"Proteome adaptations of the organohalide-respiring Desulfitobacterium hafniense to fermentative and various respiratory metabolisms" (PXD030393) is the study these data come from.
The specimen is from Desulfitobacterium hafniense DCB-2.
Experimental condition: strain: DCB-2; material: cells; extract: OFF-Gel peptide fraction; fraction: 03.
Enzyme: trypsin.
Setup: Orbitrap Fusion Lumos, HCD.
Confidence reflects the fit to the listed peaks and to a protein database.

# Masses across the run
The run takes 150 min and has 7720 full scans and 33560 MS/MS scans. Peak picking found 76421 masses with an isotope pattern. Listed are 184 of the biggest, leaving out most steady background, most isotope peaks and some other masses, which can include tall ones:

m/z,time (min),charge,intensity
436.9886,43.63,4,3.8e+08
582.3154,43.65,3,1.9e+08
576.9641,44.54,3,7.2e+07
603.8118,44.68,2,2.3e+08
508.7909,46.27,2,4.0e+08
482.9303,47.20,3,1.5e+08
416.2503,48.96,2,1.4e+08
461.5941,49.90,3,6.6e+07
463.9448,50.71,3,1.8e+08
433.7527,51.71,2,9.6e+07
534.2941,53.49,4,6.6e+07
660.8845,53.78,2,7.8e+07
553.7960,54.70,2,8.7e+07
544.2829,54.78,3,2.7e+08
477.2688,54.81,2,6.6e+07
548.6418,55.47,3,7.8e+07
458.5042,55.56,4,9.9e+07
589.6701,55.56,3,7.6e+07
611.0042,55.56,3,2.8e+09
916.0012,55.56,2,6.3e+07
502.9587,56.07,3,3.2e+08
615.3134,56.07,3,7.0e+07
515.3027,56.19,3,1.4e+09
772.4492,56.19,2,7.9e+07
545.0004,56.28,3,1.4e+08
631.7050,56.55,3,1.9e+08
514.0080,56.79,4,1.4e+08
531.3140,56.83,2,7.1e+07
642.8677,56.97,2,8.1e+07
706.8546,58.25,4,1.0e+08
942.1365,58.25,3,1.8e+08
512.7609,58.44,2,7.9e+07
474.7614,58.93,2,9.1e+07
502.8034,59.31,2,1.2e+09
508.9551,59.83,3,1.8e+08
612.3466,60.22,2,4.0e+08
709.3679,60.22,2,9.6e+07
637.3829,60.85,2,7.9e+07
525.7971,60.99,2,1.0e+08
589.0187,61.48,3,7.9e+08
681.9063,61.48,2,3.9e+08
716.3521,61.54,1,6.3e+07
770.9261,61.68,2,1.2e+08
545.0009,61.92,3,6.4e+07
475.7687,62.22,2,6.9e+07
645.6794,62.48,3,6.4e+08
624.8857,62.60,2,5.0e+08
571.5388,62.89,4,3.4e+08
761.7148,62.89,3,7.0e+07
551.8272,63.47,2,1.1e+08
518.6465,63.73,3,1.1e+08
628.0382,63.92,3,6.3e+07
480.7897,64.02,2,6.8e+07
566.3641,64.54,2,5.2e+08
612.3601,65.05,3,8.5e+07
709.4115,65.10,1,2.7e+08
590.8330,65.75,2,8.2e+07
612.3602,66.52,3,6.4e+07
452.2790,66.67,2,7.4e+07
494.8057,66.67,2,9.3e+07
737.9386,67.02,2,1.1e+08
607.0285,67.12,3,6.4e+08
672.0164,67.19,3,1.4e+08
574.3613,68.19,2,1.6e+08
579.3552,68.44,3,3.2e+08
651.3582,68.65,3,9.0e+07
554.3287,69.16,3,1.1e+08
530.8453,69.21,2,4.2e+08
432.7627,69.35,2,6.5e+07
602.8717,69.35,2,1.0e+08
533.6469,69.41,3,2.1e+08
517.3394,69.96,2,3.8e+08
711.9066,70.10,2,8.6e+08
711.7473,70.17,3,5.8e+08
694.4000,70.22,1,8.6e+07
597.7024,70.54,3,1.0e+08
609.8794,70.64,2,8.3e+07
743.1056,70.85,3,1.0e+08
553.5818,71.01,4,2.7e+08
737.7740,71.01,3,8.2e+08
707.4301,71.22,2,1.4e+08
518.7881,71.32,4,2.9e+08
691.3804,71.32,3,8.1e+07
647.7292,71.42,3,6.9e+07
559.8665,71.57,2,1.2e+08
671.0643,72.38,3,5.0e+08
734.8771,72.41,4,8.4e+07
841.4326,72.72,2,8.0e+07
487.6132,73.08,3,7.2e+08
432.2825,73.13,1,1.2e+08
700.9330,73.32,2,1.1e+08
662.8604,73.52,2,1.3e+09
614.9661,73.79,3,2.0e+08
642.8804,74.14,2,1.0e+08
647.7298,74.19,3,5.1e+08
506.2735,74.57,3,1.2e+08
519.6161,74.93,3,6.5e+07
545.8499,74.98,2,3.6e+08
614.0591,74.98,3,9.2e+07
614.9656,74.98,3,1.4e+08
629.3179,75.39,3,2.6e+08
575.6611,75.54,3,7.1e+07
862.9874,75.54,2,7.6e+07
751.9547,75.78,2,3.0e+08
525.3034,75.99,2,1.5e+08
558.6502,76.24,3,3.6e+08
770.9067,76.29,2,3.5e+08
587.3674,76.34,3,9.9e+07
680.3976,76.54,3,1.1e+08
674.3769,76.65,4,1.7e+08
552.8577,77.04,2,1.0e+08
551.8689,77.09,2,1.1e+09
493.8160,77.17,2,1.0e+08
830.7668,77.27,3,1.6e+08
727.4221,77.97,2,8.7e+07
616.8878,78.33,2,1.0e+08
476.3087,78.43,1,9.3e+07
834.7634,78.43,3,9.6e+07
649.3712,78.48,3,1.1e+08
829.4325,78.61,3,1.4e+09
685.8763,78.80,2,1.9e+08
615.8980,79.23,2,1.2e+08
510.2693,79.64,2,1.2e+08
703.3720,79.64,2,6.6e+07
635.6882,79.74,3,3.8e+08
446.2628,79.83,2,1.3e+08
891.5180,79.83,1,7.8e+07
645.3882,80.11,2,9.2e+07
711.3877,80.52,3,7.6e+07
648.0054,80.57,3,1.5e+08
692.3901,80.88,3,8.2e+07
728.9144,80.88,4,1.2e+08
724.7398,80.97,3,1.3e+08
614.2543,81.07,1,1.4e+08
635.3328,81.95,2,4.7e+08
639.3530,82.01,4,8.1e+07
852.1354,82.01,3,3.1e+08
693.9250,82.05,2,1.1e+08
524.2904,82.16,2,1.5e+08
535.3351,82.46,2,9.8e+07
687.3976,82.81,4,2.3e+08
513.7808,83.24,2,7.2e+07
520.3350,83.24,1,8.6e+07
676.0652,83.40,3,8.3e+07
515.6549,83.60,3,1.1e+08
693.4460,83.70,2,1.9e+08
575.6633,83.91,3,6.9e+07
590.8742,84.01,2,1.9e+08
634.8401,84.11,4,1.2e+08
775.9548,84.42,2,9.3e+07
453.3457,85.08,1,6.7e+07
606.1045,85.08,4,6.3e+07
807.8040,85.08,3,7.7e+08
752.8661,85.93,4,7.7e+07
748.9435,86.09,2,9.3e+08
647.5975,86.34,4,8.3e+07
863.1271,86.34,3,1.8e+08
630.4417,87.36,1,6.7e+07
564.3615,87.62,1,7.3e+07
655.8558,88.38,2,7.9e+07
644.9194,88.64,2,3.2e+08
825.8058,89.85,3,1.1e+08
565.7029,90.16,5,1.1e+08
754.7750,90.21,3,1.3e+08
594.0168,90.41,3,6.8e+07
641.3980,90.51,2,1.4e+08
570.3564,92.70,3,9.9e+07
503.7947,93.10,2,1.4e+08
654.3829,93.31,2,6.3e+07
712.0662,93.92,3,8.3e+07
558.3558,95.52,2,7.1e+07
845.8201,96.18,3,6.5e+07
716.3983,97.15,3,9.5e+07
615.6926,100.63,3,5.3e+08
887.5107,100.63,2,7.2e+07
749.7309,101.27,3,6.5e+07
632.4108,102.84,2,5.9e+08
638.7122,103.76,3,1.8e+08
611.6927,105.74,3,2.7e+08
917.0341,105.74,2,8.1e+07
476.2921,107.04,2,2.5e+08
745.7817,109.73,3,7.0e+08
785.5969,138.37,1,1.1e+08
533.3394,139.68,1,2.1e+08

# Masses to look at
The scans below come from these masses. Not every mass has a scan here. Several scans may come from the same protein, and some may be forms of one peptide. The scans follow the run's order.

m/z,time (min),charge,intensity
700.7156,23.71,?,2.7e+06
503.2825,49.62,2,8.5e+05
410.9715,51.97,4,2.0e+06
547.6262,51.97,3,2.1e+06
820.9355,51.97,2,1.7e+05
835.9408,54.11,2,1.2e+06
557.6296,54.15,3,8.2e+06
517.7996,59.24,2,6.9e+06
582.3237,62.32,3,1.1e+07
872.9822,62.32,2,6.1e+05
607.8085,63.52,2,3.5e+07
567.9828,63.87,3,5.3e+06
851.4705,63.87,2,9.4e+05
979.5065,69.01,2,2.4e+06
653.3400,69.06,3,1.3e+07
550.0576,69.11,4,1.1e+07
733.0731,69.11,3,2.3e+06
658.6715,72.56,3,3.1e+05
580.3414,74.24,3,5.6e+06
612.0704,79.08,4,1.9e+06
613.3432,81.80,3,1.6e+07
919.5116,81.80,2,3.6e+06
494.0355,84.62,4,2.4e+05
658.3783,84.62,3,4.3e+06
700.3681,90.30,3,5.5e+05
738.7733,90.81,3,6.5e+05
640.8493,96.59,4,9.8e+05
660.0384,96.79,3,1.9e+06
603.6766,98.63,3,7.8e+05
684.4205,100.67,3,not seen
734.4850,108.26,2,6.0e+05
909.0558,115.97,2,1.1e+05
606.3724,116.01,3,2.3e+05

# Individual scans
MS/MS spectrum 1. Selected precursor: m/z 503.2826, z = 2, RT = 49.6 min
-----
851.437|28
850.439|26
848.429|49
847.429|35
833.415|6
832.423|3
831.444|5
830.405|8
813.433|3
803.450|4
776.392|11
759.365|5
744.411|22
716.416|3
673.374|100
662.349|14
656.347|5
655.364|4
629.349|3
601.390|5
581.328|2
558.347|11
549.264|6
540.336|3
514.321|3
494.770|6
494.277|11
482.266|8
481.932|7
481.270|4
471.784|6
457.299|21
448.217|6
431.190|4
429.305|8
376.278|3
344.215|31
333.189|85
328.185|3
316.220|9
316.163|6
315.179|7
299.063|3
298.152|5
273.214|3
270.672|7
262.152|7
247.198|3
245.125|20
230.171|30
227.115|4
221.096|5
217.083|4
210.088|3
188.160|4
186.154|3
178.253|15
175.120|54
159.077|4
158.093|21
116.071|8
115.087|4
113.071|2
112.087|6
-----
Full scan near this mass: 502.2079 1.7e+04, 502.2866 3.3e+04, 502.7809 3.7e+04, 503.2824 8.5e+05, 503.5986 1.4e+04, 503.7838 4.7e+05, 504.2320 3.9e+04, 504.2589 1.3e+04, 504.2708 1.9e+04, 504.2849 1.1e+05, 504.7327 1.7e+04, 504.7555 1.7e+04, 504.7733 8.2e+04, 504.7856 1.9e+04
Candidate peptides: {"(tmt)-NLTDASR": "high"}
Explained peaks: 673.374 (b4); 333.189 (y3); 175.120 (y1); 344.215 (b1); 230.171 (whole tag); 744.411 (b5); 457.299 (b2); 158.093 (y1-NH3); 245.125 (y2-NH3); 662.349 (y6); 494.277 (prec-H2O^2+); 558.347 (b3); 316.220 (a1); 429.305 (a2); 262.152 (y2); 315.179 (y3-H2O); 549.264 (y5); 494.770 (prec-NH3^2+); 112.087 (immonium R-NH3); 316.163 (y3-NH3); 448.217 (y4); 831.444 (b6); 656.347 (b4-NH3); 803.450 (a6); 655.364 (b4-H2O); 431.190 (y4-NH3); 217.083 (TD internal); 159.077 (AS internal); 716.416 (a5); 813.433 (b6-H2O); 540.336 (b3-H2O)

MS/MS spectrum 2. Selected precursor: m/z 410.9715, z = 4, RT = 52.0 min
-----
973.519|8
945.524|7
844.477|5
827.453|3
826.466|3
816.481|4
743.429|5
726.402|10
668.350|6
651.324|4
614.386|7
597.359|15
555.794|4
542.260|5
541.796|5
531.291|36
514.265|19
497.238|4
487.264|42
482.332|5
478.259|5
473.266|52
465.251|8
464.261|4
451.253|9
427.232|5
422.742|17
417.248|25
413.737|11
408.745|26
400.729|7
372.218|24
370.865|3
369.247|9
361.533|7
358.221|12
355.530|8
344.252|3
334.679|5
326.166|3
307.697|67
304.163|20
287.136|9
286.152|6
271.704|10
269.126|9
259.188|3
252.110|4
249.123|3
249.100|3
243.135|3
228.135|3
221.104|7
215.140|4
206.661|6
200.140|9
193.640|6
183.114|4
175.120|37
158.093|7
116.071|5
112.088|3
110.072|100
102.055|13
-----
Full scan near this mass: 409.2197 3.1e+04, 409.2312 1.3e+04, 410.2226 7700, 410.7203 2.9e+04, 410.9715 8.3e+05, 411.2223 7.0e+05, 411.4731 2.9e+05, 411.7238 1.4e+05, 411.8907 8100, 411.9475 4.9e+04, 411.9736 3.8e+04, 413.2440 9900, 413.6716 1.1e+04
Candidate peptides: {"(tmt)-RLDETEHNLER": "high"}
Explained peaks: 110.072 (immonium H); 307.697 (b3^2+); 487.264 (b6^2+); 175.120 (y1); 531.291 (y4); 417.248 (y3); 372.218 (b4^2+); 304.163 (y2); 514.265 (y4-NH3); 422.742 (b5^2+); 597.359 (b3-NH3); 102.055 (immonium E); 413.737 (b5-H2O^2+); 726.402 (b4-NH3); 200.140 (NL-CO internal); 287.136 (y2-NH3); 973.519 (b6); 945.524 (a6); 158.093 (y1-NH3); 614.386 (b3); 193.640 (b1^2+); 668.350 (y5); 286.152 (y2-H2O); 478.259 (b6-H2O^2+); 482.332 (b2-NH3); 743.429 (b4); 844.477 (b5); 334.679 (y5^2+); 555.794 (b7^2+); 252.110 (HN internal); 215.140 (LE-CO internal); 816.481 (a5); 651.324 (y5-NH3); 370.865 (b7^3+); 228.135 (NL internal); 326.166 (y5-NH3^2+); 243.135 (LE internal); 112.088 (immonium R-NH3); 827.453 (b5-NH3); 826.466 (b5-H2O)

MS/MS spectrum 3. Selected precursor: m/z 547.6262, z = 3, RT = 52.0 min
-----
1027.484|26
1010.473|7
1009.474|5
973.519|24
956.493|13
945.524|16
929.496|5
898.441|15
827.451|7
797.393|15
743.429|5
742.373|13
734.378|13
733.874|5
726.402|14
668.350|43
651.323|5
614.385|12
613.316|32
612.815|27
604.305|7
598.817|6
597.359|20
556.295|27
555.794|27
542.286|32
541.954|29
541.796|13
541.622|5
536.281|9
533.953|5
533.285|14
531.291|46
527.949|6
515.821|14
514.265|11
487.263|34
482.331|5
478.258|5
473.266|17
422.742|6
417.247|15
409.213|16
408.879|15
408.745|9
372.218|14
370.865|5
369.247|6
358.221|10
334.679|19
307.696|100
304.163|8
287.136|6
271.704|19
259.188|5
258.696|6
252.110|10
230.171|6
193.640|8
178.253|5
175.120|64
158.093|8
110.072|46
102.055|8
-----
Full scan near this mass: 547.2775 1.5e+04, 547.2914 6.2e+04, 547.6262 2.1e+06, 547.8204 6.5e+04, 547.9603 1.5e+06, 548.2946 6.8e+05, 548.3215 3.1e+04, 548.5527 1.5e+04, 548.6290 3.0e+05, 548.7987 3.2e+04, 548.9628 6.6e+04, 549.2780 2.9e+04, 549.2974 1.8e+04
Same neutral mass as scan 2, at another charge and at about the same time. The peaks in common include that scan's b6^2+, b7^2+, y1, y2, y3, y4, y5 and y5^2+.
Candidate peptides: {"(tmt)-RLDETEHNLER": "high"}
Explained peaks: 307.696 (b3^2+); 175.120 (y1); 531.291 (y4); 110.072 (immonium H); 668.350 (y5); 487.263 (b6^2+); 542.286 (prec-NH3^3+ 13C); 613.316 (b8^2+ 13C); 541.954 (prec-NH3^3+); 556.295 (b7^2+ 13C); 555.794 (b7^2+); 612.815 (b8^2+); 1027.484 (y8); 973.519 (b6); 597.359 (b3-NH3); 334.679 (y5^2+); 945.524 (a6); 417.247 (y3); 898.441 (y7); 797.393 (y6); 372.218 (b4^2+); 726.402 (b4-NH3); 956.493 (b6-NH3); 614.385 (b3); 514.265 (y4-NH3); 252.110 (HN internal); 304.163 (y2); 102.055 (immonium E); 193.640 (b1^2+); 158.093 (y1-NH3); 827.451 (b5-NH3); 604.305 (b8-NH3^2+); 422.742 (b5^2+); 287.136 (y2-NH3); 230.171 (whole tag); 743.429 (b4); 482.331 (b2-NH3); 733.874 (b10^2+); 1009.474 (y8-H2O); 651.323 (y5-NH3); 541.622 (prec-H2O^3+); 478.258 (b6-H2O^2+)

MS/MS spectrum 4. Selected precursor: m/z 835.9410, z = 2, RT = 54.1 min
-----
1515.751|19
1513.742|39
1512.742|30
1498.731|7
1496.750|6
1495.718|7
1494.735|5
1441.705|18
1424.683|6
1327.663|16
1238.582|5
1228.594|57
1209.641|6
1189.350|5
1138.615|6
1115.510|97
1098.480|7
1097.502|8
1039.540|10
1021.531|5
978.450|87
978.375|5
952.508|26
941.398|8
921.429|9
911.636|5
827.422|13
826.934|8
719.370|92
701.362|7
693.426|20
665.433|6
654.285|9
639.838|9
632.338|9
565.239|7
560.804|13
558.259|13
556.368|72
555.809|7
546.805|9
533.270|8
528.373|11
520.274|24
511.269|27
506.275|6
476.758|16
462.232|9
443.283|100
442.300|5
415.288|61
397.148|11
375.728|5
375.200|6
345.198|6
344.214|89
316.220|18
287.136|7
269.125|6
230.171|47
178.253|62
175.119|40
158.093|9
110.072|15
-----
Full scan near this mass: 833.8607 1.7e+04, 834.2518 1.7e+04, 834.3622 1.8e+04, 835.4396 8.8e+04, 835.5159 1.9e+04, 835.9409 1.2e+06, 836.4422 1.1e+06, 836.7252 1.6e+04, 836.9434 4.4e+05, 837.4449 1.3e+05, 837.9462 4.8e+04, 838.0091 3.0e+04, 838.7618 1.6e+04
Candidate peptides: {"(tmt)-NVIHGSDSVASAER": "high"}
Explained peaks: 443.283 (b2); 1115.510 (y11); 719.370 (y7); 344.214 (b1); 978.450 (y10); 556.368 (b3); 415.288 (a2); 1228.594 (y12); 230.171 (whole tag); 175.119 (y1); 511.269 (b8-H2O^2+); 952.508 (b7); 520.274 (b8^2+); 693.426 (b4); 316.220 (a1); 476.758 (b7^2+); 1327.663 (y13); 110.072 (immonium H); 560.804 (b9-H2O^2+); 558.259 (y11^2+); 827.422 (prec-NH3^2+); 397.148 (HGSD internal); 528.373 (a3); 1039.540 (b8); 921.429 (y9); 639.838 (b11-H2O^2+); 462.232 (y4); 632.338 (y6); 158.093 (y1-NH3); 826.934 (prec-H2O^2+); 533.270 (y5); 1097.502 (y11-H2O); 287.136 (y2-NH3); 701.362 (y7-H2O); 1098.480 (y11-NH3); 665.433 (a4); 375.200 (y3); 1496.750 (b13); 1209.641 (b10); 1138.615 (b9); 1021.531 (b8-H2O)

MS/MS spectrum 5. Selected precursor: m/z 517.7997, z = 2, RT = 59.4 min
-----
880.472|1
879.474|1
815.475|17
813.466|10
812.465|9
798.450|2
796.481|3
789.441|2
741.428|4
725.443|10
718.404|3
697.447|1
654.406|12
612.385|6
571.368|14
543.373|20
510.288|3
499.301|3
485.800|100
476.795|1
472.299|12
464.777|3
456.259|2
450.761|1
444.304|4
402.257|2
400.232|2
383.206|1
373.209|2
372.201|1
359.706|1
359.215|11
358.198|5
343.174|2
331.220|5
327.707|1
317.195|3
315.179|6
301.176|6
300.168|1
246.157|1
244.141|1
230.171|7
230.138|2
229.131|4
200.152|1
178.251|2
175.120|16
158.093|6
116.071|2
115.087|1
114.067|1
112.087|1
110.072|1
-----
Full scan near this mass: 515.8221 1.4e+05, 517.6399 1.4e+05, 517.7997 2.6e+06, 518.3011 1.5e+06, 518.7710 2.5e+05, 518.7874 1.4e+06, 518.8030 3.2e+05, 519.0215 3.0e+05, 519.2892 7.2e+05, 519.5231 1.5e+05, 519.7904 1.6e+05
Candidate peptides: {"(tmt)-ELVM(ox)AAR": "high"}
Explained peaks: 485.800 (prec-CH4SO^2+); 543.373 (a3); 175.120 (y1); 571.368 (b3); 472.299 (b2); 654.406 (b4-CH4SO); 359.215 (b1); 725.443 (b5-CH4SO); 230.171 (whole tag); 612.385 (y6-CH4SO); 158.093 (y1-NH3); 331.220 (a1); 229.131 (y2-NH3); 444.304 (a2); 718.404 (b4); 317.195 (y3); 796.481 (b6-CH4SO); 499.301 (y5-CH4SO); 400.232 (y4-CH4SO); 789.441 (b5); 300.168 (y3-NH3); 246.157 (y2); 112.087 (immonium R-NH3)

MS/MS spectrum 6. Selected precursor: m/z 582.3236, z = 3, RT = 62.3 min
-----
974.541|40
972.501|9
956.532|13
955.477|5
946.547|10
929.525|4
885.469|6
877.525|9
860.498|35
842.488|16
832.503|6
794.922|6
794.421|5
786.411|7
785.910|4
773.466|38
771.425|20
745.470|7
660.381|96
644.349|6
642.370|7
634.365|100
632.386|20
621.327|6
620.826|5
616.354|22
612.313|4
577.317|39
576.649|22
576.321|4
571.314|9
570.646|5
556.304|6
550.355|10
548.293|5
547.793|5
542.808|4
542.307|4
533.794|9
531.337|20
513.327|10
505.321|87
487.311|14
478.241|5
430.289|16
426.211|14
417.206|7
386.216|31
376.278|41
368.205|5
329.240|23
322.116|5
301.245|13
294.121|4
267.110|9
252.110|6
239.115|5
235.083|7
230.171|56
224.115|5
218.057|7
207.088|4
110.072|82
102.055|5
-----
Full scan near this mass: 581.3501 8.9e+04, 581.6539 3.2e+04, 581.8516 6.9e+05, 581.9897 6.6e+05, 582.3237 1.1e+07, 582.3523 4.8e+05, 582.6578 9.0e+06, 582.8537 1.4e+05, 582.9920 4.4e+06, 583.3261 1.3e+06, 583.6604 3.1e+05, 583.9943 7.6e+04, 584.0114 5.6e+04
Candidate peptides: {"(tmt)-VTTELSNHEEK(tmt)": "high"}
Explained peaks: 634.365 (y3); 660.381 (b4); 505.321 (y2); 110.072 (immonium H); 230.171 (whole tag); 376.278 (y1); 974.541 (b7); 773.466 (b5); 860.498 (b6); 386.216 (y4^2+); 329.240 (b1); 616.354 (y3-H2O); 576.649 (prec-NH3^3+); 531.337 (b3); 771.425 (y4); 632.386 (a4); 430.289 (b2); 842.488 (b6-H2O); 487.311 (y2-H2O); 956.532 (b7-H2O); 301.245 (a1); 946.547 (a7); 513.327 (b3-H2O); 267.110 (HE internal); 972.501 (y6); 745.470 (a5); 642.370 (b4-H2O); 556.304 (b8^2+); 885.469 (y5); 252.110 (NH internal); 621.327 (b9^2+ 13C); 832.503 (a6); 548.293 (b8-NH3^2+ 13C); 620.826 (b9^2+); 547.793 (b8-NH3^2+); 955.477 (y6-NH3); 239.115 (HE-CO internal); 478.241 (y6-NH3^2+); 102.055 (immonium E); 224.115 (NH-CO internal); 576.321 (prec-H2O^3+); 612.313 (b9-NH3^2+)

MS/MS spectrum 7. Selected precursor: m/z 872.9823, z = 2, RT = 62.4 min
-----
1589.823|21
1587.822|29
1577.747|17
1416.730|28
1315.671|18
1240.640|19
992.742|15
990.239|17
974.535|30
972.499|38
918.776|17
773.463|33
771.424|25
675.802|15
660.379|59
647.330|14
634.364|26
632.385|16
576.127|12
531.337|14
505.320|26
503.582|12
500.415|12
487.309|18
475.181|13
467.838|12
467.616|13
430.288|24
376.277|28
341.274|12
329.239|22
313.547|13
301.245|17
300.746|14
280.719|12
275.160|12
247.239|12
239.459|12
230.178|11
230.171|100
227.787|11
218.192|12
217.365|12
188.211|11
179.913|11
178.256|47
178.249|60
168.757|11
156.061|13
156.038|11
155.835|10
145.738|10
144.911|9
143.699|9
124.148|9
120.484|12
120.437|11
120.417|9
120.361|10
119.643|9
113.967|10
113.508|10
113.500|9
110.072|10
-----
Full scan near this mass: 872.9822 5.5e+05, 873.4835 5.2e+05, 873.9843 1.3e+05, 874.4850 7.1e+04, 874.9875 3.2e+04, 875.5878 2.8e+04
The same neutral mass as scan 6, in a different charge state and at about the same time. Shared peaks include scan 6's b4, b5, b7, y1, y2, y3, y4 and y6.
Candidate peptides: {"(tmt)-VTTELSNHEEK(tmt)": "high"}
Explained peaks: 230.171 (whole tag); 660.379 (b4); 972.499 (y6); 773.463 (b5); 974.535 (b7); 1416.730 (y10); 376.277 (y1); 634.364 (y3); 505.320 (y2); 771.424 (y4); 430.288 (b2); 329.239 (b1); 1240.640 (b9); 1315.671 (y9); 487.309 (y2-H2O); 301.245 (a1); 632.385 (a4); 531.337 (b3); 110.072 (immonium H)

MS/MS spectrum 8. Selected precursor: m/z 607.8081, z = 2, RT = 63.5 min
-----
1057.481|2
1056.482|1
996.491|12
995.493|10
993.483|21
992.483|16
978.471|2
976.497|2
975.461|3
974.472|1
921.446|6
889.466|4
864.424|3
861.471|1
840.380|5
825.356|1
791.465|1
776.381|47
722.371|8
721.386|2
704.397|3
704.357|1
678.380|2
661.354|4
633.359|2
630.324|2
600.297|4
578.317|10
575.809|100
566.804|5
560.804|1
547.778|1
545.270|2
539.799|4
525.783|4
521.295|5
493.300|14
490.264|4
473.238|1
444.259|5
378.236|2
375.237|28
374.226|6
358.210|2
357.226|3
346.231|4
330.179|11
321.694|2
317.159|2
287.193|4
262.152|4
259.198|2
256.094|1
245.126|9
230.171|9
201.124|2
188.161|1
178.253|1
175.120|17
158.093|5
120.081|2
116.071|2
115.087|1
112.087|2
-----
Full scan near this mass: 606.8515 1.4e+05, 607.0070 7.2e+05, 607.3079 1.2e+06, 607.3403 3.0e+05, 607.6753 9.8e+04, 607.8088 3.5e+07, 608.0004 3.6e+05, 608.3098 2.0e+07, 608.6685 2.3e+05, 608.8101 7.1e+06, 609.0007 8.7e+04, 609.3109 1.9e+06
Candidate peptides: {"(tmt)-GSFGM(ox)DISR": "high"}
Explained peaks: 575.809 (prec-CH4SO^2+); 776.381 (b6-CH4SO); 375.237 (y3); 175.120 (y1); 493.300 (a3); 578.317 (b4); 245.126 (y2-NH3); 230.171 (whole tag); 374.226 (b2); 521.295 (b3); 840.380 (b6); 158.093 (y1-NH3); 661.354 (b5-CH4SO); 889.466 (b7-CH4SO); 346.231 (a2); 287.193 (b1); 262.152 (y2); 490.264 (y4); 864.424 (y8-CH4SO); 357.226 (y3-H2O); 976.497 (b8-CH4SO); 630.324 (y6-CH4SO); 120.081 (immonium F); 358.210 (y3-NH3); 259.198 (a1); 112.087 (immonium R-NH3); 473.238 (y4-NH3)

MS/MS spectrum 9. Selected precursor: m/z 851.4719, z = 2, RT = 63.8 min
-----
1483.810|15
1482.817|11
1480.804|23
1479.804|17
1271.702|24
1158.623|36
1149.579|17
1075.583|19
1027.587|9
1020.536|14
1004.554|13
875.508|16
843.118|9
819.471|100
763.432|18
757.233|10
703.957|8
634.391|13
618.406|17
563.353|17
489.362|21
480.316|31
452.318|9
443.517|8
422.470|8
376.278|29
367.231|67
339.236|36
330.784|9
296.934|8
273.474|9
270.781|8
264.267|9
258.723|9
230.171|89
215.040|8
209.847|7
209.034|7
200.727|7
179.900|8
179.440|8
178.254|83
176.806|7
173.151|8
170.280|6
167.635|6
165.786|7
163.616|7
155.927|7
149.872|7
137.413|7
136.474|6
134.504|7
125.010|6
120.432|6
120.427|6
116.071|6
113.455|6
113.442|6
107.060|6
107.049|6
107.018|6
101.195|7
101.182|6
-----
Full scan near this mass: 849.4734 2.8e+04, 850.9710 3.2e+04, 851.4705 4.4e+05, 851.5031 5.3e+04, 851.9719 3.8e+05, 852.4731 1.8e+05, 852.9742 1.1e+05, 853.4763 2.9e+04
Candidate peptides: {"(tmt)-HLM(ox)AEEQELK(tmt)": "high"}
Explained peaks: 819.471 (prec-CH4SO^2+); 230.171 (whole tag); 367.231 (b1); 1158.623 (y8-CH4SO); 339.236 (a1); 480.316 (b2); 376.278 (y1); 489.362 (y2); 1075.583 (y7); 763.432 (b5-CH4SO); 1149.579 (b8-CH4SO); 618.406 (y3); 563.353 (b3-CH4SO); 875.508 (y5); 1020.536 (b7-CH4SO); 634.391 (b4-CH4SO); 1004.554 (y6); 452.318 (a2)

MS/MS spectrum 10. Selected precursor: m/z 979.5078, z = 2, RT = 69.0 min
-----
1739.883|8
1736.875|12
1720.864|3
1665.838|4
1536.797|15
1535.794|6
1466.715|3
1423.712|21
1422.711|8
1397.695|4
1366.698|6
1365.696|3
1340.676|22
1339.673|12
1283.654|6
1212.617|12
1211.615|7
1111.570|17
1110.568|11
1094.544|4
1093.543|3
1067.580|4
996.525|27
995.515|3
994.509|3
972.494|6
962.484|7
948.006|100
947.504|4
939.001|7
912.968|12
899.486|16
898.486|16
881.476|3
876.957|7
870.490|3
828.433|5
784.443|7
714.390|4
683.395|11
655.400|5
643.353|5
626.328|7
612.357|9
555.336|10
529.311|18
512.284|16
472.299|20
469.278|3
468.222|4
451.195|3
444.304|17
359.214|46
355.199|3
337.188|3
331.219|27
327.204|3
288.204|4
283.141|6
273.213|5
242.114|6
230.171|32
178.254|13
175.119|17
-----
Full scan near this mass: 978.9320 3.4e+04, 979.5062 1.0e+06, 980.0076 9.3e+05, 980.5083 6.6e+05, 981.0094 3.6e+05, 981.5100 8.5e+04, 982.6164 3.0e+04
Candidate peptides: {"(tmt)-ELM(ox)GATNPANANPGSIR": "high"}
Explained peaks: 359.214 (b1); 230.171 (whole tag); 331.219 (a1); 996.525 (y10); 472.299 (b2); 529.311 (y5); 175.119 (y1); 444.304 (a2); 899.486 (b7-CH4SO 13C); 512.284 (y5-NH3); 898.486 (b7-CH4SO); 1339.673 (y14); 1110.568 (y11); 683.395 (b5-CH4SO); 555.336 (b3-CH4SO); 612.357 (b4-CH4SO); 1422.711 (y15-CH4SO); 626.328 (y6-NH3); 1211.615 (y12); 784.443 (b6-CH4SO); 962.484 (b7); 283.141 (NPA internal); 242.114 (PGS internal); 1535.794 (y16-CH4SO); 828.433 (y8); 643.353 (y6); 714.390 (y7); 1094.544 (y11-NH3 13C); 947.504 (prec-CH4SO^2+); 288.204 (y2); 468.222 (PANAN internal); 1093.543 (y11-NH3); 1365.696 (b12-CH4SO); 355.199 (PGSI internal)

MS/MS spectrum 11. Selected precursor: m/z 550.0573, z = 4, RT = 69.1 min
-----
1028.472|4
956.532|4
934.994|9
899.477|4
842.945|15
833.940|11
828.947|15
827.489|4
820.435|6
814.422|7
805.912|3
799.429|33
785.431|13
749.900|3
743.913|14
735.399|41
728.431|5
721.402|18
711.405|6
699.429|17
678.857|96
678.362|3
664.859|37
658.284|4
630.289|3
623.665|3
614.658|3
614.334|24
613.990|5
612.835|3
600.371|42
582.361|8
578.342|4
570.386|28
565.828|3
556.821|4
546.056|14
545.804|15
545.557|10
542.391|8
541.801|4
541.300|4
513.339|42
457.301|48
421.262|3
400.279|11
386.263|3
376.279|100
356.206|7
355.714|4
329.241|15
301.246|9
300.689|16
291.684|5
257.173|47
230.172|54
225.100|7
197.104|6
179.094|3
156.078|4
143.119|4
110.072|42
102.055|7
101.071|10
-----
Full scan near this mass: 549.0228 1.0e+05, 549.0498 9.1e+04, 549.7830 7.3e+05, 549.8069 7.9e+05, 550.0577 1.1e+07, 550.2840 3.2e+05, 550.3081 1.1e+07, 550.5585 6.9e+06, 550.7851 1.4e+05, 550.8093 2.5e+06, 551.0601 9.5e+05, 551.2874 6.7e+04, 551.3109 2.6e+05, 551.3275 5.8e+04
Candidate peptides: {"(tmt)-VAGIEQERDELQSHK(tmt)": "high"}
Explained peaks: 376.279 (y1); 678.857 (b10^2+); 230.172 (whole tag); 457.301 (b3); 257.173 (y2^2+); 600.371 (y3); 513.339 (y2); 110.072 (immonium H); 735.399 (b11^2+); 799.429 (b12^2+); 570.386 (b4); 614.334 (b9^2+); 699.429 (b5); 300.689 (y3^2+); 545.804 (prec-NH3^4+); 842.945 (b13^2+); 329.241 (b1); 546.056 (prec-NH3^4+ 13C); 833.940 (b13-H2O^2+); 400.279 (b2); 101.071 (immonium Q); 545.557 (prec-H2O^4+); 934.994 (y14^2+); 301.246 (a1); 542.391 (a4); 582.361 (y3-H2O); 102.055 (immonium E); 356.206 (y4-NH3^2+); 225.100 (SH internal); 814.422 (y11^2+); 711.405 (y4-NH3); 197.104 (SH-CO internal); 728.431 (y4); 291.684 (y3-H2O^2+); 556.821 (b8^2+); 827.489 (b6); 899.477 (y13^2+); 355.714 (y4-H2O^2+); 956.532 (b7); 749.900 (y10^2+); 623.665 (y14^3+); 612.835 (y8-NH3^2+); 421.262 (y5^2+); 805.912 (y11-NH3^2+)

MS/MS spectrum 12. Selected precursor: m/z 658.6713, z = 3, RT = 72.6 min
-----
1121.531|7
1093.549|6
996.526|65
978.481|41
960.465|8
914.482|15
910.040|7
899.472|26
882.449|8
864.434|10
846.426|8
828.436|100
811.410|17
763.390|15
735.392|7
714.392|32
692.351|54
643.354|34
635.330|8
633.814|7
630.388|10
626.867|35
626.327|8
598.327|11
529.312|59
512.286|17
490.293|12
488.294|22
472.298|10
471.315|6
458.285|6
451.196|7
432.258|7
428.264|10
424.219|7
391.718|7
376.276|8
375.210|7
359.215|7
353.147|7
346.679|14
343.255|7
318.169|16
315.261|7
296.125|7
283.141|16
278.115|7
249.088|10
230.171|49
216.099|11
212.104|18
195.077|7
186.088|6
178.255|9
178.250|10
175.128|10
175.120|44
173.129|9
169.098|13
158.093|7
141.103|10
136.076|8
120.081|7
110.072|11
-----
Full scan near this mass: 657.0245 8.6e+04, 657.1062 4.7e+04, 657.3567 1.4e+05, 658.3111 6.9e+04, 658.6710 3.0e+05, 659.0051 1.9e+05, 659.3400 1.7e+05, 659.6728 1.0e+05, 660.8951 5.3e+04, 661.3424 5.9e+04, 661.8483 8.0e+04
Relative to scan 10, this peptide measures about 15.99 Da heavier. Recurring here: scan 10's b1, b2, y1, y5, y6, y7, y8 and y10. Moved by the same mass: that scan's b7 to 978.481.
Candidate peptides: {"(tmt)-ELM(diox)GATNPANANPGSIR": "fairly high"}
Explained peaks: 828.436 (y8); 996.526 (y10); 529.312 (y5); 692.351 (b4); 230.171 (whole tag); 175.120 (y1); 978.481 (b7); 643.354 (y6); 714.392 (y7); 899.472 (y9); 212.104 (NP internal); 811.410 (y8-NH3); 512.286 (y5-NH3); 283.141 (NPA internal); 763.390 (b5); 169.098 (PA internal); 216.099 (TN internal); 141.103 (PA-CO internal); 864.434 (b6); 472.298 (b2); 626.327 (y6-NH3); 882.449 (y9-NH3); 960.465 (b7-H2O); 846.426 (b6-H2O); 635.330 (b3); 359.215 (b1); 432.258 (y4); 158.093 (y1-NH3); 735.392 (a5); 1093.549 (y11-NH3); 186.088 (AN internal)

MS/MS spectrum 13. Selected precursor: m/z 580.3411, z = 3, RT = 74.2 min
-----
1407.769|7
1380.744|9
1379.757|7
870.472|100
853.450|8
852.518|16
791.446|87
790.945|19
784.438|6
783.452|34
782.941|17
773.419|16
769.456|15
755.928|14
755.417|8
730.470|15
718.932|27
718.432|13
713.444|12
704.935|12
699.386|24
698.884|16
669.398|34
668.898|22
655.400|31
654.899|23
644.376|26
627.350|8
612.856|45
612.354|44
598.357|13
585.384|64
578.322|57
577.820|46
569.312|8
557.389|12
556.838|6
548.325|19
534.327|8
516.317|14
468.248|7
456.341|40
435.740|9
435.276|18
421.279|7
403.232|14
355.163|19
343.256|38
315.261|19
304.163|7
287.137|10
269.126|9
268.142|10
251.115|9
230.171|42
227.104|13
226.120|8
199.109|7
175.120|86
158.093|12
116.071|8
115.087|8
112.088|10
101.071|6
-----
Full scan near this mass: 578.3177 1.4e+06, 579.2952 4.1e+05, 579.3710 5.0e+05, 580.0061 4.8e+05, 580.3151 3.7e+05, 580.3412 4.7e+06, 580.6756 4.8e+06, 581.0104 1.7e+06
Candidate peptides: {"(tmt)-ILEQRPEQIVER": "high"}
Explained peaks: 870.472 (y7); 175.120 (y1); 585.384 (b3); 578.322 (y9^2+ 13C); 577.820 (y9^2+); 612.856 (b8^2+ 13C); 612.354 (b8^2+); 230.171 (whole tag); 456.341 (b2); 343.256 (b1); 669.398 (b9^2+ 13C); 644.376 (y5); 699.386 (y11^2+ 13C); 668.898 (b9^2+); 355.163 (PEQ internal); 315.261 (a1); 548.325 (b7^2+); 435.276 (b5^2+); 698.884 (y11^2+); 773.419 (y6); 852.518 (b5-NH3); 516.317 (y4); 403.232 (y3); 227.104 (PE internal); 718.432 (b10^2+); 158.093 (y1-NH3); 557.389 (a3); 713.444 (b4); 112.088 (immonium R-NH3); 287.137 (y2-NH3); 435.740 (y7^2+); 853.450 (y7-NH3); 627.350 (y5-NH3); 569.312 (y9-NH3^2+); 304.163 (y2); 199.109 (PE-CO internal); 468.248 (PEQI internal); 101.071 (immonium Q)

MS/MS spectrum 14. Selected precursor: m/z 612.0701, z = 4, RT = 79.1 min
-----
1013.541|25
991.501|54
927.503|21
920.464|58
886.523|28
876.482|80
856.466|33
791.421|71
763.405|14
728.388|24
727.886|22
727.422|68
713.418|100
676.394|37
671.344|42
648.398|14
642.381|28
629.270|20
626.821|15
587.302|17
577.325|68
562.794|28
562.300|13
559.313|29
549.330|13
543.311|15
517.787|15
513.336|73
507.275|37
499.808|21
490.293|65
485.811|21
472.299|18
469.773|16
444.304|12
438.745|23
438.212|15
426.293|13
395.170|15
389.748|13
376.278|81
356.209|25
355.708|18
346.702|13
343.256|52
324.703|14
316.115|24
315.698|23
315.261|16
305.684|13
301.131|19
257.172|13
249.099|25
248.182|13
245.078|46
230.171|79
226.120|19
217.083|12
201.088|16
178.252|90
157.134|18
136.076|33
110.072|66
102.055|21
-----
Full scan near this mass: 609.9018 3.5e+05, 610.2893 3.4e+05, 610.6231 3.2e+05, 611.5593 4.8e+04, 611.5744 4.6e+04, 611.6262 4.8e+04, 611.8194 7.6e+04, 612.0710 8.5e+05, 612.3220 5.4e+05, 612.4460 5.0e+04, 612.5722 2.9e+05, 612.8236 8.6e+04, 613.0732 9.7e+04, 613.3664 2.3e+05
Candidate peptides: {"(tmt)-LM(ox)SVDQ(deam)ALAEQHYAEHK(tmt)": "high"}
Explained peaks: 713.418 (y4); 376.278 (y1); 876.482 (y5); 230.171 (whole tag); 513.336 (y2); 791.421 (b5); 727.422 (b5-CH4SO); 577.325 (b3); 110.072 (immonium H); 490.293 (b2); 920.464 (b6); 991.501 (b7); 343.256 (b1); 245.078 (DQ(deam) internal); 671.344 (y9^2+); 507.275 (y6^2+); 676.394 (b4); 856.466 (b6-CH4SO); 136.076 (immonium Y); 559.313 (b3-H2O); 642.381 (y3); 562.794 (y7-NH3^2+); 1013.541 (y6); 728.388 (y10^2+ 13C); 316.115 (DQ(deam)A internal); 438.745 (y5^2+); 727.886 (y10^2+); 102.055 (immonium E); 927.503 (b7-CH4SO); 301.131 (HY internal); 201.088 (Q(deam)A internal); 315.261 (a1); 626.821 (y8-H2O^2+); 395.170 (EQH internal); 763.405 (y11^2+); 648.398 (a4); 257.172 (y2^2+); 562.300 (y7-H2O^2+); 549.330 (a3); 426.293 (b2-CH4SO); 217.083 (DQ(deam)-CO internal)

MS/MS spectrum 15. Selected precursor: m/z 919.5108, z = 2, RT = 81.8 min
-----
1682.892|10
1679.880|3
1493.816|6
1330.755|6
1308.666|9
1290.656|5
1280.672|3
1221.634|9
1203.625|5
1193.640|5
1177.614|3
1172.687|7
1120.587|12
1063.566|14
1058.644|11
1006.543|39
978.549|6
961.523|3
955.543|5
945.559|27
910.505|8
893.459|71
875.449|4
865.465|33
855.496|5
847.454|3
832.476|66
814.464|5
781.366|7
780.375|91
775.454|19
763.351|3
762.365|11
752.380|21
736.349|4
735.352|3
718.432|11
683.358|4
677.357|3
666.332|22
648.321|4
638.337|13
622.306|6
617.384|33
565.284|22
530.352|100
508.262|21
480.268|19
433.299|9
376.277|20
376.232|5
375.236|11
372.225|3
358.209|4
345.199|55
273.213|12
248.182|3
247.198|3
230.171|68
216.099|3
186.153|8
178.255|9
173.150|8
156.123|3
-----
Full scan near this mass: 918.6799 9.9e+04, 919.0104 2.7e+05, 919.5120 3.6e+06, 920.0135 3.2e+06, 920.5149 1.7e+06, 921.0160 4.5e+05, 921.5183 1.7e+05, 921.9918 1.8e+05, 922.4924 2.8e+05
Candidate peptides: {"(tmt)-DYGTNLIGGTSPGK(tmt)": "high"}
Explained peaks: 530.352 (y3); 780.375 (b5); 893.459 (b6); 230.171 (whole tag); 832.476 (y7); 345.199 (b1); 1006.543 (b7); 865.465 (a6); 617.384 (y4); 945.559 (y8); 565.284 (b3); 666.332 (b4); 508.262 (b2); 752.380 (a5); 376.277 (y1); 775.454 (y6); 480.268 (a2); 1063.566 (b8); 638.337 (a4); 1120.587 (b9); 718.432 (y5); 1058.644 (y9); 762.365 (b5-H2O); 433.299 (y2); 1221.634 (b10); 1308.666 (b11); 910.505 (prec-H2O^2+); 1172.687 (y10); 1493.816 (y13); 978.549 (a7); 1330.755 (y12); 1290.656 (b11-H2O); 1203.625 (b10-H2O); 814.464 (y7-H2O); 1193.640 (a10); 648.321 (b4-H2O); 875.449 (b6-H2O); 1280.672 (a11); 763.351 (b5-NH3); 216.099 (TN internal)

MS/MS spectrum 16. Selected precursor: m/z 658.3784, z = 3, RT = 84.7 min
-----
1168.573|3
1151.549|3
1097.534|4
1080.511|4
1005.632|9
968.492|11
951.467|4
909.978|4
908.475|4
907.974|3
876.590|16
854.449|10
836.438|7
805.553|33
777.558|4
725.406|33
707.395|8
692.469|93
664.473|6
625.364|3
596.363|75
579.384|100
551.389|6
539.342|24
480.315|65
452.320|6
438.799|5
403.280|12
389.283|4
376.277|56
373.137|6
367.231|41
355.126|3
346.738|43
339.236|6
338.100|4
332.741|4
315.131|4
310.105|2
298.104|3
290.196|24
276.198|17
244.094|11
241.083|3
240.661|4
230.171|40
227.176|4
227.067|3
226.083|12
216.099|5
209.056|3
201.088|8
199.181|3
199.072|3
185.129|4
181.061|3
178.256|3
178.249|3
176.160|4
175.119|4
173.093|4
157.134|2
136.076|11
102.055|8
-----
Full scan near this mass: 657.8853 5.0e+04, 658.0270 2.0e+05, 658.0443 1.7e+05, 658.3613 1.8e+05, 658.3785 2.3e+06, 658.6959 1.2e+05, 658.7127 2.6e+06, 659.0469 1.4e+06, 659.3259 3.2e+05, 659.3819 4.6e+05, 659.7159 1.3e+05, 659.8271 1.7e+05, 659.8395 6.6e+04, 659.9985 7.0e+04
Candidate peptides: {"(tmt)-HLVLLAENEEGYK(tmt)": "high"}
Explained peaks: 579.384 (b3); 692.469 (b4); 596.363 (y3); 480.315 (b2); 376.277 (y1); 346.738 (b4^2+); 367.231 (b1); 230.171 (whole tag); 725.406 (y4); 805.553 (b5); 539.342 (y2); 290.196 (b3^2+); 876.590 (b6); 226.083 (EN-H2O internal); 403.280 (b5^2+); 968.492 (y6); 244.094 (EN internal); 136.076 (immonium Y); 854.449 (y5); 1005.632 (b7); 707.395 (y4-H2O); 102.055 (immonium E); 201.088 (AE internal); 836.438 (y5-H2O); 339.236 (a1); 551.389 (a3); 452.320 (a2); 664.473 (a4); 373.137 (ENE internal); 438.799 (b6^2+); 216.099 (EN-CO internal); 173.093 (AE-CO internal); 1080.511 (y7-NH3); 185.129 (LA internal); 240.661 (b2^2+); 315.131 (AEN internal); 1097.534 (y7); 777.558 (a5); 227.176 (LL internal); 951.467 (y6-NH3); 199.181 (LL-CO internal); 355.126 (ENE-H2O internal); 1151.549 (y8-NH3); 1168.573 (y8); 157.134 (LA-CO internal)

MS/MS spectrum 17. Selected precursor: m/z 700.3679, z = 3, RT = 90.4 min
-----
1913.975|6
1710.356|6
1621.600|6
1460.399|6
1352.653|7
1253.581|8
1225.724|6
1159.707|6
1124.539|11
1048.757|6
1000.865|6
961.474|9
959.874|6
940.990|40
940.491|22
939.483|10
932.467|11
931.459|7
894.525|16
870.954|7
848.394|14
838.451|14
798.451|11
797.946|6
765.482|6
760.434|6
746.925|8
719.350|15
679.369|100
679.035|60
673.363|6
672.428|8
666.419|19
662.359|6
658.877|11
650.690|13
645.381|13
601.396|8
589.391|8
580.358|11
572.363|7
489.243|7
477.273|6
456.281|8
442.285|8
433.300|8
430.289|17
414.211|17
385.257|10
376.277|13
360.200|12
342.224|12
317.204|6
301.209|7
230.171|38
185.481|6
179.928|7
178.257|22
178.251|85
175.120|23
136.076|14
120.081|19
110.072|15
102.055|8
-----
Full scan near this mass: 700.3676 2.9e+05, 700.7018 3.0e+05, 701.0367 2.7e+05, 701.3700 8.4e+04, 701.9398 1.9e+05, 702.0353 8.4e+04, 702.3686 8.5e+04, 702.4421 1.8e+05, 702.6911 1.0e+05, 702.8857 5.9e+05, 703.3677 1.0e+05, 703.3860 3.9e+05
Candidate peptides: {"(tmt)-SLPRVEYIEM(ox)FEANR": "fairly high"}
Explained peaks: 679.369 (prec-CH4SO^3+ 13C); 679.035 (prec-CH4SO^3+); 230.171 (whole tag); 175.120 (y1); 120.081 (immonium F); 666.419 (b4-NH3); 430.289 (b2); 894.525 (b6-NH3); 719.350 (y6-CH4SO); 848.394 (y7-CH4SO); 136.076 (immonium Y); 342.224 (b4^2+); 360.200 (y3); 1124.539 (y9-CH4SO); 658.877 (b9^2+); 961.474 (y8-CH4SO); 456.281 (b6^2+); 1253.581 (y10-CH4SO); 102.055 (immonium E); 1352.653 (y11-CH4SO); 489.243 (y4); 765.482 (b5-NH3); 317.204 (b1)

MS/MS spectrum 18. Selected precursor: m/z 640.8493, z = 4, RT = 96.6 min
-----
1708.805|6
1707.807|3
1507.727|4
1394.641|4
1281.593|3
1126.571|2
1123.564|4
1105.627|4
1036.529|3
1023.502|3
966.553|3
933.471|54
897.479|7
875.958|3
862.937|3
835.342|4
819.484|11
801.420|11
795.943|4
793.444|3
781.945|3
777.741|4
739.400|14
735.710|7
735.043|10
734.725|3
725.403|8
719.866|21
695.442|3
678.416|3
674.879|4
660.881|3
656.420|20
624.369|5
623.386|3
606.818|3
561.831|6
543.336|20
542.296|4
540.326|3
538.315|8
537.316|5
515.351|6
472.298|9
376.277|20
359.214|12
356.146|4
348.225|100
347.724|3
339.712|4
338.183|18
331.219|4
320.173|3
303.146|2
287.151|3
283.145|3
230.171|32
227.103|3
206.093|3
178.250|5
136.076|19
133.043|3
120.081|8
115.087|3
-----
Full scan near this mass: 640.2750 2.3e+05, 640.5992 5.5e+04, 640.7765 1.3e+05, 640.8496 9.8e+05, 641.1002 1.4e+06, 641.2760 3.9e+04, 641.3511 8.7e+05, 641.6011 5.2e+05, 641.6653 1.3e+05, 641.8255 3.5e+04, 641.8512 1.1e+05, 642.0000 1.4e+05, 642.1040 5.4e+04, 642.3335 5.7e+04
Candidate peptides: {"(tmt)-EIALYFRPEELC(cam)DYRK(tmt)": "high"}
Explained peaks: 348.225 (y3^2+); 933.471 (b13^2+); 230.171 (whole tag); 719.866 (y9^2+); 543.336 (b3); 656.420 (b4); 376.277 (y1); 136.076 (immonium Y); 739.400 (b10^2+); 359.214 (b1); 819.484 (b5); 472.298 (b2); 120.081 (immonium F); 515.351 (y2-NH3); 561.831 (b7^2+); 356.146 (PEE internal); 331.219 (a1); 795.943 (b11^2+); 1105.627 (b7-NH3); 339.712 (y3-NH3^2+); 674.879 (b9^2+); 542.296 (y6^2+); 606.818 (y7^2+); 133.043 (immonium C(cam)); 695.442 (y3); 678.416 (y3-NH3); 227.103 (PE internal); 862.937 (y11-NH3^2+); 875.958 (b12^2+); 1036.529 (y14-NH3^2+); 320.173 (YR internal); 966.553 (b6); 793.444 (y4-NH3); 734.725 (y15^3+)

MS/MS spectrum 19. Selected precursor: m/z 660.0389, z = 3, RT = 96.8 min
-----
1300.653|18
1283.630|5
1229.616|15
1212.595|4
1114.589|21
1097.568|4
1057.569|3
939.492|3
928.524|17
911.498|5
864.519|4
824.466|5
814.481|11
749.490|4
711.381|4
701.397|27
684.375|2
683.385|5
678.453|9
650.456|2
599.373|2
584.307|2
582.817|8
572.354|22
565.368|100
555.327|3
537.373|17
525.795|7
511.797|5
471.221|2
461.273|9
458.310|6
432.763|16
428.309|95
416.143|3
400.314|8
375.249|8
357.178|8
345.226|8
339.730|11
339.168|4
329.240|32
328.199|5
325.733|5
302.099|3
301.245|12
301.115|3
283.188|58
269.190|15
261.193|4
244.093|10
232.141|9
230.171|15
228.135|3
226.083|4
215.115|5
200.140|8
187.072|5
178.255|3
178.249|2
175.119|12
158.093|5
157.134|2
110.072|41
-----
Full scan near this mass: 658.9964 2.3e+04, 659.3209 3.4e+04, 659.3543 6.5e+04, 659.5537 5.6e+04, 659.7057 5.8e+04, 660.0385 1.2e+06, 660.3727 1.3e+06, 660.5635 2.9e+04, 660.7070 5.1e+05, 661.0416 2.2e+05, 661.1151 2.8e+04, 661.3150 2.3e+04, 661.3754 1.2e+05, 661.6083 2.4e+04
Candidate peptides: {"(tmt)-VVHIADGENIENLLGR": "high"}
Explained peaks: 565.368 (b3); 428.309 (b2); 283.188 (b3^2+); 110.072 (immonium H); 329.240 (b1); 701.397 (y6); 572.354 (y5); 1114.589 (y10); 1300.653 (y12); 537.373 (a3); 928.524 (y8); 432.763 (b6^2+); 1229.616 (y11); 230.171 (whole tag); 175.119 (y1); 301.245 (a1); 814.481 (y7); 339.730 (b4^2+); 244.093 (EN internal); 232.141 (y2); 461.273 (b7^2+); 678.453 (b4); 357.178 (ENI internal); 345.226 (y3); 582.817 (b9^2+); 400.314 (a2); 375.249 (b5^2+); 200.140 (NI-CO internal); 525.795 (b8^2+); 458.310 (y4); 683.385 (y6-H2O); 158.093 (y1-NH3); 1283.630 (y12-NH3); 911.498 (y8-NH3); 187.072 (AD internal); 328.199 (y3-NH3); 215.115 (y2-NH3); 1097.568 (y10-NH3); 749.490 (b5); 1212.595 (y11-NH3); 864.519 (b6); 339.168 (ENI-H2O internal); 226.083 (EN-H2O internal); 301.115 (GEN internal); 555.327 (y5-NH3); 228.135 (NI internal); 1057.569 (y9); 302.099 (DGE internal); 416.143 (DGEN internal); 471.221 (NIEN internal); 684.375 (y6-NH3); 650.456 (a4)

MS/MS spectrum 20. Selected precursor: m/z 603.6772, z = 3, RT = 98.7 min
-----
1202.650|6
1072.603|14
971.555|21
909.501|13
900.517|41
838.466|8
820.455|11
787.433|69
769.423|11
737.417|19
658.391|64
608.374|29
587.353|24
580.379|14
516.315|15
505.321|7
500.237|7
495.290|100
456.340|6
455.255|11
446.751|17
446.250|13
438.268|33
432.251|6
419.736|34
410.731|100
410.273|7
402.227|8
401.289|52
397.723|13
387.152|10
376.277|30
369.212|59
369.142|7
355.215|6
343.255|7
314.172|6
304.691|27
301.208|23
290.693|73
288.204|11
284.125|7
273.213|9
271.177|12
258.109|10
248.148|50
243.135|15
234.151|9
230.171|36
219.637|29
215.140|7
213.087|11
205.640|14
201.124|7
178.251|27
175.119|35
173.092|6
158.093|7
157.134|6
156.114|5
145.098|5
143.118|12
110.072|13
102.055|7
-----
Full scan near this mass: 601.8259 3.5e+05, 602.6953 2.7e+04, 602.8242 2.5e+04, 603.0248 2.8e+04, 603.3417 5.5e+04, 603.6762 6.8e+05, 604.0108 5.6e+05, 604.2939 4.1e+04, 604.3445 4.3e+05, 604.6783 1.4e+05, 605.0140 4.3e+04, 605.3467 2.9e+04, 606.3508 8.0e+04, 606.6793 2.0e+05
Candidate peptides: {"(tmt)-AHGIETALEAADILR": "high"}
Explained peaks: 410.731 (b6-H2O^2+); 495.290 (b3); 787.433 (y7); 658.391 (y6); 369.212 (b5^2+); 401.289 (y3); 248.148 (b3^2+); 900.517 (y8); 230.171 (whole tag); 175.119 (y1); 419.736 (b6^2+); 438.268 (b2); 608.374 (b4); 219.637 (b2^2+); 304.691 (b4^2+); 587.353 (y5); 301.208 (b1); 971.555 (y9); 737.417 (b5); 243.135 (IE internal); 516.315 (y4); 580.379 (a4); 1072.603 (y10); 110.072 (immonium H); 446.250 (b7-H2O^2+); 909.501 (b7); 271.177 (y2-NH3); 769.423 (y7-H2O); 820.455 (b6-H2O); 288.204 (y2); 455.255 (b7^2+); 387.152 (EAAD internal); 258.109 (AAD internal); 273.213 (a1); 838.466 (b6); 215.140 (IE-CO internal); 410.273 (a2); 102.055 (immonium E); 158.093 (y1-NH3); 314.172 (ALE internal); 173.092 (TA internal); 145.098 (TA-CO internal)

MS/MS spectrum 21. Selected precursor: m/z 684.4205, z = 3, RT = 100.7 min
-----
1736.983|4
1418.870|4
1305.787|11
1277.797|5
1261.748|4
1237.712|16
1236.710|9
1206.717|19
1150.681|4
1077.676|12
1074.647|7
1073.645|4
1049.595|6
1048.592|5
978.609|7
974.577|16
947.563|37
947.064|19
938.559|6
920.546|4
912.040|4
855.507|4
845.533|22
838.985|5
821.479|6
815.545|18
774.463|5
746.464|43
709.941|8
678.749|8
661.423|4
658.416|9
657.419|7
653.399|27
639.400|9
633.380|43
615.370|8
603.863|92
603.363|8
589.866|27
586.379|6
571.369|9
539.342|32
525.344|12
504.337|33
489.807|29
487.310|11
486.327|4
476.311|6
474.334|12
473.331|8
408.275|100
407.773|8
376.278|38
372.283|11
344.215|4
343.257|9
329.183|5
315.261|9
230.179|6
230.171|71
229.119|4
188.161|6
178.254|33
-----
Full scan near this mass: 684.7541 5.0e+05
Candidate peptides: {"(tmt)-IK(tmt)DYVEVLEQK(tmt)": "high"}
Explained peaks: 408.275 (b3^2+); 603.863 (b6^2+); 230.171 (whole tag); 633.380 (y3); 746.464 (y4); 376.278 (y1); 504.337 (y2); 539.342 (b5^2+); 489.807 (b4^2+); 653.399 (b7^2+); 845.533 (y5); 1206.717 (b6); 815.545 (b3); 974.577 (y6); 1077.676 (b5); 487.310 (y2-NH3); 1305.787 (b7); 343.257 (b1); 1236.710 (y8); 315.261 (a1); 615.370 (y3-H2O); 678.749 (prec-NH3^3+); 709.941 (b8^2+); 978.609 (b4); 774.463 (b9^2+); 1277.797 (a7); 486.327 (y2-H2O); 229.119 (VE internal); 1073.645 (y7); 1418.870 (b8)

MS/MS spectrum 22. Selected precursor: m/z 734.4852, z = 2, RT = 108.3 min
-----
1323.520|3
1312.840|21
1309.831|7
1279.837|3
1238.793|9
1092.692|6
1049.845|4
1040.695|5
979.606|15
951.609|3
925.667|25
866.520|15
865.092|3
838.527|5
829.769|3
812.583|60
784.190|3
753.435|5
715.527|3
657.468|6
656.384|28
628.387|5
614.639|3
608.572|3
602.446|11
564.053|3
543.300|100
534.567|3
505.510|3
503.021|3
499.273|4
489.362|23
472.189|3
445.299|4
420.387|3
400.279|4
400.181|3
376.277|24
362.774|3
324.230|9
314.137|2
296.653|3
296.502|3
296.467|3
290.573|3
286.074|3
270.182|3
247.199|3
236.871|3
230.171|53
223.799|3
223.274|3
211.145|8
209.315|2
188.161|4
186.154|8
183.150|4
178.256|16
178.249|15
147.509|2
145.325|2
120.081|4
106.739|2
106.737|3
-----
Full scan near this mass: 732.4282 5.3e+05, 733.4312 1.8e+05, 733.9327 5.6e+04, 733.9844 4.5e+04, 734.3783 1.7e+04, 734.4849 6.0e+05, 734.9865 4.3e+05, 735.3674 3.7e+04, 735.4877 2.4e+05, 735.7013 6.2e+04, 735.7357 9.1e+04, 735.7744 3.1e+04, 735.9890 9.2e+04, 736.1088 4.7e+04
Candidate peptides: {"(tmt)-PTDIPLILK(tmt)": "high"}
Explained peaks: 543.300 (b3); 812.583 (y5); 230.171 (whole tag); 656.384 (b4); 925.667 (y6); 376.277 (y1); 489.362 (y2); 866.520 (b6); 979.606 (b7); 602.446 (y3); 324.230 (IPL internal); 211.145 (IP internal); 1092.692 (b8); 628.387 (a4); 838.527 (a6); 753.435 (b5); 1040.695 (y7); 183.150 (IP-CO internal); 400.279 (a2); 715.527 (y4); 951.609 (a7)

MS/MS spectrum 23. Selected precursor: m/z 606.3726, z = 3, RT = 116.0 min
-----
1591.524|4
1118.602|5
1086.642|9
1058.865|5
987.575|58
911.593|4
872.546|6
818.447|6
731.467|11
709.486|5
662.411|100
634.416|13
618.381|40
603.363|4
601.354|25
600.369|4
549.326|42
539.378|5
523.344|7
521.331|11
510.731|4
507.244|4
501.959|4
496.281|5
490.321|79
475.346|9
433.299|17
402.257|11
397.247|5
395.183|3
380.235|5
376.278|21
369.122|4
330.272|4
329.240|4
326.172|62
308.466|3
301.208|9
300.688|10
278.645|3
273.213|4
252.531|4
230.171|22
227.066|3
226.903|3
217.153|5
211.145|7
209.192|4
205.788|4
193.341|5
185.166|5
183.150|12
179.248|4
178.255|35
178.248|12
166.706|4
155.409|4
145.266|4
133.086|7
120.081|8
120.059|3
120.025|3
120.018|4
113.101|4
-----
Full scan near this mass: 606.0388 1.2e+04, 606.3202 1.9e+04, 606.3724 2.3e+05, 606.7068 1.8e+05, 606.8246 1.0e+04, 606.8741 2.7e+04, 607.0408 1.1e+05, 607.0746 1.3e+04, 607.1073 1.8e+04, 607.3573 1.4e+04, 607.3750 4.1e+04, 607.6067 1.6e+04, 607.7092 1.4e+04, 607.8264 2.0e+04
Candidate peptides: {"(tmt)-ATFLPLDVIQGGK(tmt)": "high"}
Explained peaks: 662.411 (b4); 490.321 (y3); 326.172 (PLD internal); 987.575 (b7); 549.326 (b3); 618.381 (y4); 601.354 (y4-NH3); 230.171 (whole tag); 376.278 (y1); 433.299 (y2); 634.416 (a4); 183.150 (LP-CO internal); 402.257 (b2); 731.467 (y5); 521.331 (a3); 1086.642 (b8); 301.208 (b1); 120.081 (immonium F); 211.145 (LP internal); 872.546 (b6); 217.153 (y2^2+); 273.213 (a1); 600.369 (prec-H2O^3+)

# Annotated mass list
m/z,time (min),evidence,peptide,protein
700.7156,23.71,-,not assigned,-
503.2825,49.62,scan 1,(tmt)-NLTDASR,DNA polymerase III subunit alpha (B8FTK4)
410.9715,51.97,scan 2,(tmt)-RLDETEHNLER,smc
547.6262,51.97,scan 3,(tmt)-RLDETEHNLER,smc
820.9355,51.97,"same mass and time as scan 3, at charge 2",(tmt)-RLDETEHNLER,smc
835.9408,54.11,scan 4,(tmt)-NVIHGSDSVASAER,ndk
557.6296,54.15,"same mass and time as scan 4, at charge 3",(tmt)-NVIHGSDSVASAER,ndk
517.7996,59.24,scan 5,(tmt)-ELVM(ox)AAR,Glycolate oxidase iron-sulfur subunit (B8FVI7)
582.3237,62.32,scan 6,(tmt)-VTTELSNHEEK(tmt),smc
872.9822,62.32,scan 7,(tmt)-VTTELSNHEEK(tmt),smc
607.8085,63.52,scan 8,(tmt)-GSFGM(ox)DISR,ndk
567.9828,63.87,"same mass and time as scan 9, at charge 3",(tmt)-HLM(ox)AEEQELK(tmt),smc
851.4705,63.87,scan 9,(tmt)-HLM(ox)AEEQELK(tmt),smc
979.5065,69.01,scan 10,(tmt)-ELM(ox)GATNPANANPGSIR,ndk
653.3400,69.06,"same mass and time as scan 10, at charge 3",(tmt)-ELM(ox)GATNPANANPGSIR,ndk
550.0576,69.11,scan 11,(tmt)-VAGIEQERDELQSHK(tmt),smc
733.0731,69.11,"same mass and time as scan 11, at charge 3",(tmt)-VAGIEQERDELQSHK(tmt),smc
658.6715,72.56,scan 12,(tmt)-ELM(diox)GATNPANANPGSIR,ndk
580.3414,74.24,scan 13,(tmt)-ILEQRPEQIVER,Permease (B8FY11)
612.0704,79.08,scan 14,(tmt)-LM(ox)SVDQ(deam)ALAEQHYAEHK(tmt),ndk
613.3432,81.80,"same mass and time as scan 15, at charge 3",(tmt)-DYGTNLIGGTSPGK(tmt),CoA-binding domain protein (B8G049)
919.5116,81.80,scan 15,(tmt)-DYGTNLIGGTSPGK(tmt),CoA-binding domain protein (B8G049)
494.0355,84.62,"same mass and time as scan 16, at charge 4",(tmt)-HLVLLAENEEGYK(tmt),DNA polymerase III subunit alpha (B8FTK4)
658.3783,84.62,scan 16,(tmt)-HLVLLAENEEGYK(tmt),DNA polymerase III subunit alpha (B8FTK4)
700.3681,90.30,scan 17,(tmt)-SLPRVEYIEM(ox)FEANR,Glycolate oxidase iron-sulfur subunit (B8FVI7)
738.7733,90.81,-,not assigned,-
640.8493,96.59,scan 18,(tmt)-EIALYFRPEELC(cam)DYRK(tmt),ndk
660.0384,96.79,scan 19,(tmt)-VVHIADGENIENLLGR,Permease (B8FY11)
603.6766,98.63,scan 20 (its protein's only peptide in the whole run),(tmt)-AHGIETALEAADILR,Glycosyl transferase group 1 (B8FWK2) (rests on one peptide)
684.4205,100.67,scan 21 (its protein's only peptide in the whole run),(tmt)-IK(tmt)DYVEVLEQK(tmt),histidine kinase (B8FYN9) (rests on one peptide)
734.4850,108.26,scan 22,(tmt)-PTDIPLILK(tmt),CoA-binding domain protein (B8G049)
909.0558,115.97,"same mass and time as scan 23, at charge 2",(tmt)-ATFLPLDVIQGGK(tmt),smc
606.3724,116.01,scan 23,(tmt)-ATFLPLDVIQGGK(tmt),smc

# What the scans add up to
- Scans 1 and 16: 2 peptides of DNA polymerase III subunit alpha (Dhaf_2410, B8FTK4). These scans cover residues 87-99 and 228-234 of its 1190 residues.
- Scans 2, 3, 6, 7, 9, 11 and 23: 5 peptides of Chromosome partition protein Smc (smc, B8FRR8). These scans cover residues 188-198, 329-339, 585-597, 727-736 and 767-781 of its 1198 residues.
- Scans 4, 8, 10, 12, 14 and 18: 5 peptides of Nucleoside diphosphate kinase (ndk, B8FZD1). These scans cover residues 37-53 and 86-141 of its 149 residues.
- Scans 5 and 17: 2 peptides of Glycolate oxidase iron-sulfur subunit (Dhaf_4384, B8FVI7). These scans cover residues 83-89 and 328-342 of its 414 residues.
- Scans 13 and 19: 2 peptides of Permease (Dhaf_0047, B8FY11). These scans cover residues 62-73 and 117-132 of its 524 residues.
- Scans 15 and 22: 2 peptides of CoA-binding domain protein (Dhaf_3087, B8G049). These scans cover residues 30-43 and 285-293 of its 298 residues.